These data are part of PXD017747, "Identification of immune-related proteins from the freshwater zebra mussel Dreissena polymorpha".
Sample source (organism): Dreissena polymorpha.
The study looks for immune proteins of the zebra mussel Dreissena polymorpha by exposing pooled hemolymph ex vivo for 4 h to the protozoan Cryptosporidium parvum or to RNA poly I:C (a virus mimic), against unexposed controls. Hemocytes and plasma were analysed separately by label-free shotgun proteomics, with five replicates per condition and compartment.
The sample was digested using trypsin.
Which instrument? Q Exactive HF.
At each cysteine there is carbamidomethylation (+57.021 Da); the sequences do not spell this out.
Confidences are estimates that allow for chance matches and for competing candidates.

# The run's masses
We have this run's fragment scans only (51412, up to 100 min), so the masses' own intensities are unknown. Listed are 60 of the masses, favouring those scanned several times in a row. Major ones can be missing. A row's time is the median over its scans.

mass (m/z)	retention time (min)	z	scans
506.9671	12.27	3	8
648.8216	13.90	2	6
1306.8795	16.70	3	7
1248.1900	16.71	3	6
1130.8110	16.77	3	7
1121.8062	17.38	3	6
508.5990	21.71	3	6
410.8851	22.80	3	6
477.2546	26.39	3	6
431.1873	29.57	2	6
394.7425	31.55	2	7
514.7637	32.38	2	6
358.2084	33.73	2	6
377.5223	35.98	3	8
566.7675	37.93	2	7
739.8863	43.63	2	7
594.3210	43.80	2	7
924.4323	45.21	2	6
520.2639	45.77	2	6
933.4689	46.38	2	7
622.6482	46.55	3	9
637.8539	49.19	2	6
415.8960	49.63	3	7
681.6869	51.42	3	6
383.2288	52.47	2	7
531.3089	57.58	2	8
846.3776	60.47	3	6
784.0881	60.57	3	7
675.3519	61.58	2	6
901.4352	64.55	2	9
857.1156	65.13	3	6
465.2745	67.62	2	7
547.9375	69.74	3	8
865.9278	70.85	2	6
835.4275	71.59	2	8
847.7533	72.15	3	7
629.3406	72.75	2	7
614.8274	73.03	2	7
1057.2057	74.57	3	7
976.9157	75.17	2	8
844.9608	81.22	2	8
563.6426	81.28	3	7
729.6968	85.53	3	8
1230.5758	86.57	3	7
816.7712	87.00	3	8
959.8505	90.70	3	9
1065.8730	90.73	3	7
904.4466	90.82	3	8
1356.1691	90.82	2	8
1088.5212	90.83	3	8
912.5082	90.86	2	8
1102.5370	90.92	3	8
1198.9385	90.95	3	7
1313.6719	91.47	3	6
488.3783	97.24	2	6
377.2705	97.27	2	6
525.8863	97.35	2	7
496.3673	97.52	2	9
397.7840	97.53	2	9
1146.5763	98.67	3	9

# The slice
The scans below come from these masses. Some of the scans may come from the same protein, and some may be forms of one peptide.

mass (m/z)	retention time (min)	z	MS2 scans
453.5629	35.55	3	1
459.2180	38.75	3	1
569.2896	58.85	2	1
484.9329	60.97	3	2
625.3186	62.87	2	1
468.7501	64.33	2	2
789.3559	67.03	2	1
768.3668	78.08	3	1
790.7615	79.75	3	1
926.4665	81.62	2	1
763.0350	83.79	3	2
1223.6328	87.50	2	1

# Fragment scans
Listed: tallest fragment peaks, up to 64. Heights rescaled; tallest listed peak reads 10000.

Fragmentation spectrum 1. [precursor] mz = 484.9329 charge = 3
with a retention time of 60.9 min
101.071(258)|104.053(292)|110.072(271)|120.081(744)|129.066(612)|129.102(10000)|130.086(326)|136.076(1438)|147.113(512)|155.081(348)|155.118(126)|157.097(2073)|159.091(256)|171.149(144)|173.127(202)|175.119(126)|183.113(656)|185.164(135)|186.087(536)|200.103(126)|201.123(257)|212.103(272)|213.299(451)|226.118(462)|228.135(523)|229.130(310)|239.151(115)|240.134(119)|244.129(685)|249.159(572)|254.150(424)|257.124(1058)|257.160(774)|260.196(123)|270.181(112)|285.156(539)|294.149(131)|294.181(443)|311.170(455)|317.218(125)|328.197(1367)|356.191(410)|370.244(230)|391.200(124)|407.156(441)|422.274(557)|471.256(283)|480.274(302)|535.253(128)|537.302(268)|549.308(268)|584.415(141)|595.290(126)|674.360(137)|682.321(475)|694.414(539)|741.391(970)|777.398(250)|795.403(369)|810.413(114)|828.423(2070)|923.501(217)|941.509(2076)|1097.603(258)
Best match: GVAGAGVLSGFDKFK
Assignment confidence: 0.99
Source protein: ADP/ATP translocase (DPMN_023716, A0A9D4RBM8)
Matched peaks: 101.071 internal AG-CO, 120.081 F immonium, 129.066 internal AG, 129.102 a_2, 130.086 y_1-NH3, 147.113 y_1, 157.097 b_2, 173.127 internal LS-CO, 183.113 internal LS-H2O, 186.087 internal GAG, 200.103 internal AGA, 201.123 internal LS, 228.135 b_3, 244.129 internal DK, 257.124 internal AGAG, 257.160 a_4, 270.181 internal GVL, 285.156 b_4, 294.181 y_2, 328.197 a_5, 356.191 b_5, 391.200 internal FDK, 407.156 internal SGFD, 422.274 y_3, 471.256 y_8++, 537.302 y_4, 549.308 y_10++, 741.391 y_6, 810.413 y_7-H2O, 828.423 y_7, 923.501 y_8-H2O, 941.509 y_8, 1097.603 y_10

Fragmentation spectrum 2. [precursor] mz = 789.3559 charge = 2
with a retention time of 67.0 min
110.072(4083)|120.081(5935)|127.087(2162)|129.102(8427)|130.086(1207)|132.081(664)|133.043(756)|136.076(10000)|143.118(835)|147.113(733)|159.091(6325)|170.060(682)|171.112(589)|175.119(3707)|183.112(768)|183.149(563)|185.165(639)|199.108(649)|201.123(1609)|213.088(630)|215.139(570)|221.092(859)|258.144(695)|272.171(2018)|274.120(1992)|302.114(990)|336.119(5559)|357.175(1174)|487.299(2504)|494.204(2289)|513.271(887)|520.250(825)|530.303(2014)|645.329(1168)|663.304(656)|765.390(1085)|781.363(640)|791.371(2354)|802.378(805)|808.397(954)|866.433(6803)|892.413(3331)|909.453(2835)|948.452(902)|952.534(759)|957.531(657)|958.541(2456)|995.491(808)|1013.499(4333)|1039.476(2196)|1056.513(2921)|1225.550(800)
Best match: YGDWFTYDK[Carbamyl]SPR
Assignment confidence: 0.80
Source protein: Phospholipase B-like (DPMN_083818, A0A9D4BIT9), if the peptide is right
Matched peaks: 120.081 F immonium, 136.076 Y immonium, 159.091 W immonium, 175.119 y_1, 221.092 b_2, 272.171 y_2, 274.120 internal DW-CO, 302.114 internal DW, 336.119 b_3, 513.271 y_4-NH3, 520.250 y_8-NH3++, 530.303 y_4, 645.329 y_5, 791.371 y_6-NH3, 808.397 y_6, 892.413 y_7-NH3, 909.453 y_7, 1039.476 y_8-NH3, 1056.513 y_8, 1225.550 y_9-NH3

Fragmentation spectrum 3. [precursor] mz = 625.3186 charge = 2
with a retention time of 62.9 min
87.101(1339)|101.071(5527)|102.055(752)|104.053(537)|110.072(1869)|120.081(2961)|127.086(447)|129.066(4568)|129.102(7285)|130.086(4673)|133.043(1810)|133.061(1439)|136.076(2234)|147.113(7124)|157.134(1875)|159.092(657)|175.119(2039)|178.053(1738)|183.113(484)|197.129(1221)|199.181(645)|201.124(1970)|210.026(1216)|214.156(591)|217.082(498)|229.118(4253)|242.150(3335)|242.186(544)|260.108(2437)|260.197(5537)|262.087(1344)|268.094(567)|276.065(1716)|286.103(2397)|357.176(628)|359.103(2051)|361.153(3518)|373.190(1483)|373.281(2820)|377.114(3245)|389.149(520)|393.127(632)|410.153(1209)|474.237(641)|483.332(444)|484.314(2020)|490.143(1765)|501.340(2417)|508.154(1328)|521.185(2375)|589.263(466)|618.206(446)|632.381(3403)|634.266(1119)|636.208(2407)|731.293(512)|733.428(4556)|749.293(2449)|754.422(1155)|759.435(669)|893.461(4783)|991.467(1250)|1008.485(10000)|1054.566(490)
Best match: GAIDCTMQILK
Assignment confidence: 0.99
Source protein: ADP/ATP translocase (DPMN_023716, A0A9D4RBM8)
Matched peaks: 101.071 a_2, 104.053 M immonium, 129.066 b_2, 129.102 y_1-H2O, 130.086 y_1-NH3, 133.043 C(cam) immonium, 147.113 y_1, 201.124 internal ID-CO, 214.156 a_3, 229.118 internal ID, 242.150 b_3, 242.186 y_2-H2O, 260.108 internal MQ, 260.197 y_2, 262.087 internal CT, 276.065 internal DC, 357.176 b_4, 359.103 internal DCT-H2O, 361.153 internal TMQ, 373.190 internal MQI, 373.281 y_3, 377.114 internal DCT, 389.149 internal IDC, 393.127 internal CTM, 474.237 internal TMQI, 483.332 y_4-H2O, 484.314 y_4-NH3, 501.340 y_4, 508.154 internal DCTM, 521.185 internal CTMQ, 632.381 y_5, 733.428 y_6, 749.293 b_7, 893.461 y_7, 991.467 y_8-NH3, 1008.485 y_8

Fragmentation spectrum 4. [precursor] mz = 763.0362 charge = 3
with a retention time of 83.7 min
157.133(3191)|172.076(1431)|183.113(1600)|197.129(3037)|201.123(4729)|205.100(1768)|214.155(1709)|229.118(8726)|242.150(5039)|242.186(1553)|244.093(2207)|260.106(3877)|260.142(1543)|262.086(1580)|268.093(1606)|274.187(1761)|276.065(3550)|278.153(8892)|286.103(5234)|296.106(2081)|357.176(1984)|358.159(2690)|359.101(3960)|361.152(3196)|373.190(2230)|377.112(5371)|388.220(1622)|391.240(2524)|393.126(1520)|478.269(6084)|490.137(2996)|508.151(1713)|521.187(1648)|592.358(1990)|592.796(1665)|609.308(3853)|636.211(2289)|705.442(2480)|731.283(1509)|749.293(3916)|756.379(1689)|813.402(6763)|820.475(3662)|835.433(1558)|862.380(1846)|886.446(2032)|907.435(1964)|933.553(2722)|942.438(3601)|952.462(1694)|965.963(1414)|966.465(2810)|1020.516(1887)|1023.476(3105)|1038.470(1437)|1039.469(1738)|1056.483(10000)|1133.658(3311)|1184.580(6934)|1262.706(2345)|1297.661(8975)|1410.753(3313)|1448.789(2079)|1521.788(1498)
Against scan 3, the neutral mass is about 1037.46 Da heavier. Recurring here: that scan's b_3, b_4 and b_7. Moved by the same mass: scan 3's y_1 to 1184.580 (y_10 here), y_2 to 1297.661 (y_11 here), y_3 to 1410.753 (y_12 here).
Best match: GAIDCTMQILKNEGFMSLMK
Assignment confidence: 0.99
Source protein: ADP/ATP translocase (DPMN_023716, A0A9D4RBM8)
Matched peaks: 183.113 internal SL-H2O, 201.123 internal SL, 214.155 a_3, 229.118 internal ID, 242.150 b_3, 242.186 internal LK, 244.093 internal NE, 260.106 internal MQ, 260.142 y_2-H2O, 262.086 internal CT, 276.065 internal DC, 278.153 y_2, 357.176 b_4, 359.101 internal DCT-H2O, 361.152 internal TMQ, 373.190 internal MQI, 377.112 internal DCT, 391.240 y_3, 393.126 internal CTM, 478.269 y_4, 508.151 internal DCTM, 521.187 internal CTMQ, 592.796 y_10++, 609.308 y_5, 731.283 b_7-H2O, 749.293 b_7, 756.379 y_6, 813.402 y_7, 835.433 y_14++, 942.438 y_8, 965.963 y_16++, 966.465 y_16++ iso1, 1023.476 y_17++, 1038.470 y_9-H2O, 1039.469 y_9-NH3, 1056.483 y_9, 1184.580 y_10, 1297.661 y_11, 1410.753 y_12, 1521.788 y_13-NH3

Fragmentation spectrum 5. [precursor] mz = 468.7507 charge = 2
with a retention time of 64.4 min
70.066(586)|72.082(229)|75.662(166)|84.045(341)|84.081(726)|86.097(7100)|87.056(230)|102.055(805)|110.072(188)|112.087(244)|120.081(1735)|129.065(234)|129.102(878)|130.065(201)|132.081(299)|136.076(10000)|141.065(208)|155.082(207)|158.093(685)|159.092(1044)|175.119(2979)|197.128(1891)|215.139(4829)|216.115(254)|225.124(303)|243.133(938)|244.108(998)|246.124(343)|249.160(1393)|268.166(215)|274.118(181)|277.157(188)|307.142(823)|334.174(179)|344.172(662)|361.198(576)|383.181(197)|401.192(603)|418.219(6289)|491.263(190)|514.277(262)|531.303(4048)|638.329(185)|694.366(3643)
Best match: ELYLGWR
Assignment confidence: 0.99
Source protein: ADP/ATP translocase (DPMN_023716, A0A9D4RBM8)
Matched peaks: 84.045 E-H2O immonium, 86.097 L/I immonium, 102.055 a_1, 112.087 R-NH3 immonium, 136.076 Y immonium, 158.093 y_1-NH3, 159.092 W immonium, 175.119 y_1, 215.139 a_2, 216.115 internal GW-CO, 225.124 b_2-H2O, 243.133 b_2, 244.108 internal GW, 249.160 internal LY-CO, 277.157 internal LY, 334.174 internal YLG, 344.172 y_2-NH3, 361.198 y_2, 401.192 y_3-NH3, 418.219 y_3, 514.277 y_4-NH3, 531.303 y_4, 694.366 y_5

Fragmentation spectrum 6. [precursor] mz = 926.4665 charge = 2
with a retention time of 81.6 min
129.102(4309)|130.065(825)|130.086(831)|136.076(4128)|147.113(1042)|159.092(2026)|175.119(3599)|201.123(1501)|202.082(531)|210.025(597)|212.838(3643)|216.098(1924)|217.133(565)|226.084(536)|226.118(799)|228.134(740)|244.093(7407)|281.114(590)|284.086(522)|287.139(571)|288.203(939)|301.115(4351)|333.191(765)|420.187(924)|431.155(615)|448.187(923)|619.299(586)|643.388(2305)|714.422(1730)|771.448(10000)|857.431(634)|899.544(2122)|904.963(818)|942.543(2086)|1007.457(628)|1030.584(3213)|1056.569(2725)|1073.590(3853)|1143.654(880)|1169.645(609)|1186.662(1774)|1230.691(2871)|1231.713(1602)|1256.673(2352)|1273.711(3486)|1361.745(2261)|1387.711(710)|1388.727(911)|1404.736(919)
Best match: NEGFMSLMK[Carbamyl]GAGANILR
Assignment confidence: 0.90
Source protein: ADP/ATP translocase (DPMN_023716, A0A9D4RBM8)
Matched peaks: 175.119 y_1, 201.123 internal SL, 216.098 a_2, 226.084 b_2-H2O, 228.134 internal NI, 244.093 b_2, 284.086 b_3-NH3, 288.203 y_2, 301.115 b_3, 420.187 a_4, 431.155 b_4-NH3, 448.187 b_4, 643.388 y_6, 714.422 y_7, 771.448 y_8, 942.543 y_9, 1056.569 y_10-NH3, 1073.590 y_10, 1169.645 y_11-NH3, 1186.662 y_11, 1256.673 y_12-NH3, 1273.711 y_12, 1387.711 y_13-NH3, 1404.736 y_13

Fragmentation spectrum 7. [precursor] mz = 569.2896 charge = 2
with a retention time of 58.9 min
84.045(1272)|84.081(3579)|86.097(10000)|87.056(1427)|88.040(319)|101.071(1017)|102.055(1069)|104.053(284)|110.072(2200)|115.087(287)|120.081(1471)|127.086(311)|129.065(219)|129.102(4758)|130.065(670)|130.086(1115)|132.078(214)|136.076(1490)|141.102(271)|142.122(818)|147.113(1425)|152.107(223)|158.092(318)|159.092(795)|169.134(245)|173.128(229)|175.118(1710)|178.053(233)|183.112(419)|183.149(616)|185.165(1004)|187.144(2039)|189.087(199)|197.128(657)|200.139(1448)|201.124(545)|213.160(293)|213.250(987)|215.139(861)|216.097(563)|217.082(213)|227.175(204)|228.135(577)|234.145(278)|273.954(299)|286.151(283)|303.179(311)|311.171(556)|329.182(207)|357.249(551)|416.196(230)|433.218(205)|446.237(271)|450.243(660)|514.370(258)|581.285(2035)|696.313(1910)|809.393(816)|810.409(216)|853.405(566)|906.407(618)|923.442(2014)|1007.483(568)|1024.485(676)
Best match: LTNLDMFQR
Assignment confidence: 0.99
Source protein: Phospholipase B-like (DPMN_083818, A0A9D4BIT9)
Matched peaks: 84.045 Q-NH3 immonium, 86.097 L/I immonium, 87.056 N immonium, 88.040 D immonium, 101.071 Q immonium, 104.053 M immonium, 120.081 F immonium, 158.092 y_1-NH3, 175.118 y_1, 187.144 a_2, 197.128 b_2-H2O, 200.139 internal NL-CO, 215.139 b_2, 216.097 internal TN, 228.135 internal NL, 286.151 y_2-NH3, 303.179 y_2, 311.171 b_3-H2O, 329.182 b_3, 433.218 y_3-NH3, 450.243 y_3, 581.285 y_4, 696.313 y_5, 809.393 y_6, 906.407 y_7-NH3, 923.442 y_7, 1024.485 y_8

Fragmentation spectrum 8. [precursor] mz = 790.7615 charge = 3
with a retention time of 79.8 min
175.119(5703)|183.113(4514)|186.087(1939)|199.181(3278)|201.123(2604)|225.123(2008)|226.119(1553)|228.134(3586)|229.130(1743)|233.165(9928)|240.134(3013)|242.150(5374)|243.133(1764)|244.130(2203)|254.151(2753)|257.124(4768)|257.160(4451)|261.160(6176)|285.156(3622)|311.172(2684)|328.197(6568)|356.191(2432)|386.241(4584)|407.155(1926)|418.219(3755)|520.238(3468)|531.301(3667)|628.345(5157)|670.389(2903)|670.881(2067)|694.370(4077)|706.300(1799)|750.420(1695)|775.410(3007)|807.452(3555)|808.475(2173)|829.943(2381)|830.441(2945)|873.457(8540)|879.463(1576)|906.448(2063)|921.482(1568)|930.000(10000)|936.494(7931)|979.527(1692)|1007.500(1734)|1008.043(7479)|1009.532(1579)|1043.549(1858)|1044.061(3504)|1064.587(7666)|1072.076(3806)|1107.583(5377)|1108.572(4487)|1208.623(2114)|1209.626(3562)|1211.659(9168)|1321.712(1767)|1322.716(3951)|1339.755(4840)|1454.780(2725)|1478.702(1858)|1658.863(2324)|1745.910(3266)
Against scan 1, this peptide measures about 917.49 Da heavier. Shared peaks include scan 1's b_3, b_4 and b_5. Shifted by that mass: scan 1's y_1 to 1064.587 (y_8 here), y_2 to 1211.659 (y_9 here), y_3 to 1339.755 (y_10 here), y_4 to 1454.780 (y_11 here), y_6 to 1658.863 (y_13 here).
Best match: GVAGAGVLSGFDKFKELYLGWR
Assignment confidence: 0.99
Source protein: ADP/ATP translocase (DPMN_023716, A0A9D4RBM8)
Matched peaks: 175.119 y_1, 183.113 internal LS-H2O, 186.087 internal GAG, 201.123 internal LS, 225.123 internal EL-H2O, 228.134 b_3, 243.133 internal EL, 244.130 internal DK, 257.124 internal AGAG, 257.160 a_4, 285.156 b_4, 328.197 a_5, 356.191 b_5, 407.155 internal SGFD, 418.219 y_3, 531.301 y_4, 670.389 y_10++, 694.370 y_5, 807.452 y_6, 829.943 y_13++, 830.441 b_17-NH3++, 873.457 y_14++, 921.482 y_15-NH3++, 930.000 y_15++, 936.494 y_7, 979.527 y_16++, 1008.043 y_17++, 1043.549 y_18++, 1064.587 y_8, 1072.076 y_19++, 1107.583 y_20++, 1211.659 y_9, 1322.716 y_10-NH3, 1339.755 y_10, 1454.780 y_11, 1658.863 y_13, 1745.910 y_14

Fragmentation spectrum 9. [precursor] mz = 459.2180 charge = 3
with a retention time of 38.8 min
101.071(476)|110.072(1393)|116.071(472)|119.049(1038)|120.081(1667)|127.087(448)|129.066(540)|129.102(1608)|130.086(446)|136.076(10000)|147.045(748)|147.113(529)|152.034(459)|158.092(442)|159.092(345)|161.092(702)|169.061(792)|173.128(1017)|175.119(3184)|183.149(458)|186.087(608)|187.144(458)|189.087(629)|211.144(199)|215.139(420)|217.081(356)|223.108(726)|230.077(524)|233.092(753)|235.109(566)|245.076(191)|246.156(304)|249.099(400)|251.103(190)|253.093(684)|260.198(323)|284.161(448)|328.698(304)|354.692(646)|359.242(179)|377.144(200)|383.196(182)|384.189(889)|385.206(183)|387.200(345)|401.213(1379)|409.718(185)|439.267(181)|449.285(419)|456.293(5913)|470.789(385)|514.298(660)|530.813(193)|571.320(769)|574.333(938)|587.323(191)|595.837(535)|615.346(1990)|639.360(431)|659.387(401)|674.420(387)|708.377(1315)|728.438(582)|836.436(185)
Best match: YNDFQHDPLAR
Assignment confidence: 0.99
Source protein: Phospholipase B-like (DPMN_083818, A0A9D4BIT9)
Matched peaks: 101.071 Q immonium, 110.072 H immonium, 120.081 F immonium, 136.076 Y immonium, 158.092 y_1-NH3, 175.119 y_1, 183.149 internal PL-CO, 211.144 internal PL, 230.077 internal ND, 246.156 y_2, 253.093 internal HD, 354.692 y_6++, 359.242 y_3, 377.144 internal NDF, 409.718 y_7-H2O++, 439.267 y_4-NH3, 456.293 y_4, 571.320 y_5, 708.377 y_6, 836.436 y_7

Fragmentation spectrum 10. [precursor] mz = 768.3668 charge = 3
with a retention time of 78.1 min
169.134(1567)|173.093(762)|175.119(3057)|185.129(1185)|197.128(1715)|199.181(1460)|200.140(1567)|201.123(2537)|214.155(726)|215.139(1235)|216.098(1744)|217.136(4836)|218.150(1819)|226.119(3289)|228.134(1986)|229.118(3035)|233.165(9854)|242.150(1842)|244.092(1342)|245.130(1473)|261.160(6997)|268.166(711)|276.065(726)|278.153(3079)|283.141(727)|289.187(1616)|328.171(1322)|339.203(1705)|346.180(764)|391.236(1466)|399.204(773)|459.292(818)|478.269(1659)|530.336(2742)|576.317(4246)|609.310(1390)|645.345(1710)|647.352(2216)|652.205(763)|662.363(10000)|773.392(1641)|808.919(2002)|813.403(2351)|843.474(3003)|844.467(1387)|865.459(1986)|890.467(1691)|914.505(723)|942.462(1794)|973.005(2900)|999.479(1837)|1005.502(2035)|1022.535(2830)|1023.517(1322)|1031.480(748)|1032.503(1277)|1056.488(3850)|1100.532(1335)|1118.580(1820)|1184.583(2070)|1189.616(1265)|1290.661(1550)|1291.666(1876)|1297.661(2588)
Relative to scan 4, this peptide measures about 15.99 Da heavier. Recurring here: that scan's y_2, y_3, y_4, y_5, y_7, y_9, y_10 and y_11. Moved by the same mass, divided by the ion's charge: scan 4's y_17++ to 1031.480.
Best match: GAIDCTM[Oxidation]QILKNEGFMSLMK
Assignment confidence: 0.90
Source protein: ADP/ATP translocase (DPMN_023716, A0A9D4RBM8)
Matched peaks: 214.155 a_3, 242.150 b_3, 278.153 y_2, 391.236 y_3, 478.269 y_4, 609.310 y_5, 813.403 y_7, 999.479 y_17-CH4SO++, 1031.480 y_17++, 1056.488 y_9, 1184.583 y_10, 1297.661 y_11
Probable second peptide in the scan: MITALDLDPNLYR [z=2] - 175.119 y_1, 245.130 b_2, 346.180 b_3, 662.363 y_5, 890.467 y_7, 1005.502 y_8, 1118.580 y_9, 1189.616 y_10, 1290.661 y_11

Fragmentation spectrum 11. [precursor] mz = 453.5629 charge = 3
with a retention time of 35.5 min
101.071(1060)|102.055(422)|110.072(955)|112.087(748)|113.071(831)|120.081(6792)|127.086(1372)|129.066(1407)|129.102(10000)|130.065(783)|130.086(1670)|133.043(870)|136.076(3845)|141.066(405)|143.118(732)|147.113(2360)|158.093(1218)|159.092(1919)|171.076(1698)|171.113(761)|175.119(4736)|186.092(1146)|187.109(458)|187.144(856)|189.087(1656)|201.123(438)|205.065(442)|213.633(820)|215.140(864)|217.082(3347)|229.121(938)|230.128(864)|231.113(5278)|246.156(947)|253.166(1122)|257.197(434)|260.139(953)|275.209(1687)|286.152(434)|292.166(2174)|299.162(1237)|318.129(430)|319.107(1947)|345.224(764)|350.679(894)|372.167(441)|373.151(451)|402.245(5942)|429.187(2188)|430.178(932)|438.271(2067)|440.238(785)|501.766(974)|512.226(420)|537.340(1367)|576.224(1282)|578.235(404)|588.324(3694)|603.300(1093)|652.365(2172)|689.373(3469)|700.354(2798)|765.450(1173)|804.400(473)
Best match: QFNGM[Oxidation]IDVYKK
Assignment confidence: 0.99
Source protein: ADP/ATP translocase (DPMN_023716, A0A9D4RBM8)
Matched peaks: 101.071 a_1, 120.081 F immonium, 129.102 y_1-H2O, 130.086 y_1-NH3, 136.076 Y immonium, 147.113 y_1, 257.197 y_2-H2O, 275.209 y_2, 319.107 internal NGM[Oxidation], 372.167 b_3-H2O, 373.151 b_3-NH3, 429.187 b_4-H2O, 438.271 y_3, 537.340 y_4, 576.224 b_5-H2O, 652.365 y_5, 765.450 y_6
Probable second peptide in the scan: TDTWGVAR [z=2] - 175.119 y_1, 217.082 b_2, 246.156 y_2, 318.129 b_3, 345.224 y_3, 402.245 y_4, 588.324 y_5, 689.373 y_6, 804.400 y_7

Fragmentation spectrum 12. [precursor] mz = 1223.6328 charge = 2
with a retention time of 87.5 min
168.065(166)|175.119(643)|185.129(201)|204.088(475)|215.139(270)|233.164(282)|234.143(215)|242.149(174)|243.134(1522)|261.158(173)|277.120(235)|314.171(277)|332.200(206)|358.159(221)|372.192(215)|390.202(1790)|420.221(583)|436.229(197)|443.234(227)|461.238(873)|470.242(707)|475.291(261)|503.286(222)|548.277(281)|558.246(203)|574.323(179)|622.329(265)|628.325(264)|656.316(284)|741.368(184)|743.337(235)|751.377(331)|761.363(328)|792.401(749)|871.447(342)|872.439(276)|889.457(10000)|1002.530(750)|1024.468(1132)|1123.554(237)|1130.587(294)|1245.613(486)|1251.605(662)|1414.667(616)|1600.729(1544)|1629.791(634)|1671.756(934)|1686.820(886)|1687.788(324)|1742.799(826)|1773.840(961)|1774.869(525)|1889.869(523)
Best match: LEFIAVSGPTWDQLPPFQWSK
Assignment confidence: 0.90
Source protein: Phospholipase B-like (DPMN_083818, A0A9D4BIT9)
Matched peaks: 185.129 internal IA, 215.139 a_2, 233.164 internal FI-CO, 234.143 y_2, 242.149 internal QL, 243.134 b_2, 261.158 internal FI, 372.192 b_3-H2O, 390.202 b_3, 420.221 y_3, 461.238 internal EFIA, 475.291 a_4, 503.286 b_4, 548.277 y_4, 574.323 b_5, 656.316 internal PPFQW, 792.401 y_6, 871.447 y_7-H2O, 872.439 y_7-NH3, 889.457 y_7, 1002.530 y_8, 1130.587 y_9, 1245.613 y_10, 1414.667 y_11-NH3, 1629.791 y_13, 1686.820 y_14, 1773.840 y_15
Probable second peptide in the scan: EADELFAAGEYQVGTDESVFNR [z=2] - 175.119 y_1, 436.229 y_3, 622.329 y_5, 1024.468 y_9, 1671.756 y_15, 1742.799 y_16

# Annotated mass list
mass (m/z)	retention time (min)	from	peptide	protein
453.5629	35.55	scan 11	QFNGM[Oxidation]IDVYKK	ADP/ATP translocase (A0A9D4RBM8)
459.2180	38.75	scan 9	YNDFQHDPLAR	Phospholipase B-like (A0A9D4BIT9)
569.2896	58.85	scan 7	LTNLDMFQR	Phospholipase B-like (A0A9D4BIT9)
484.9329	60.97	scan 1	GVAGAGVLSGFDKFK	ADP/ATP translocase (A0A9D4RBM8)
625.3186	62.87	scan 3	GAIDCTMQILK	ADP/ATP translocase (A0A9D4RBM8)
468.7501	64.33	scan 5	ELYLGWR	ADP/ATP translocase (A0A9D4RBM8)
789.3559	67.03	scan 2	YGDWFTYDK[Carbamyl]SPR (uncertain)	Phospholipase B-like (A0A9D4BIT9), if the peptide is right
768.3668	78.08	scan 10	GAIDCTM[Oxidation]QILKNEGFMSLMK	ADP/ATP translocase (A0A9D4RBM8)
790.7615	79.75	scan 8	GVAGAGVLSGFDKFKELYLGWR	ADP/ATP translocase (A0A9D4RBM8)
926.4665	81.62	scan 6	NEGFMSLMK[Carbamyl]GAGANILR	ADP/ATP translocase (A0A9D4RBM8)
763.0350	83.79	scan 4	GAIDCTMQILKNEGFMSLMK	ADP/ATP translocase (A0A9D4RBM8)
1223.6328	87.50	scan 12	LEFIAVSGPTWDQLPPFQWSK	Phospholipase B-like (A0A9D4BIT9)

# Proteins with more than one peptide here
- Scans 1, 3, 4, 5, 6, 8, 10 and 11: 7 peptides of ADP/ATP translocase (DPMN_023716, A0A9D4RBM8). These scans cover residues 160-170 and 256-305 of its 310 residues.
- Scans 7, 9 and 12: 3 peptides of Phospholipase B-like (DPMN_083818, A0A9D4BIT9). These scans cover residues 429-439 and 482-511 of its 541 residues. Scan 2 may belong here too.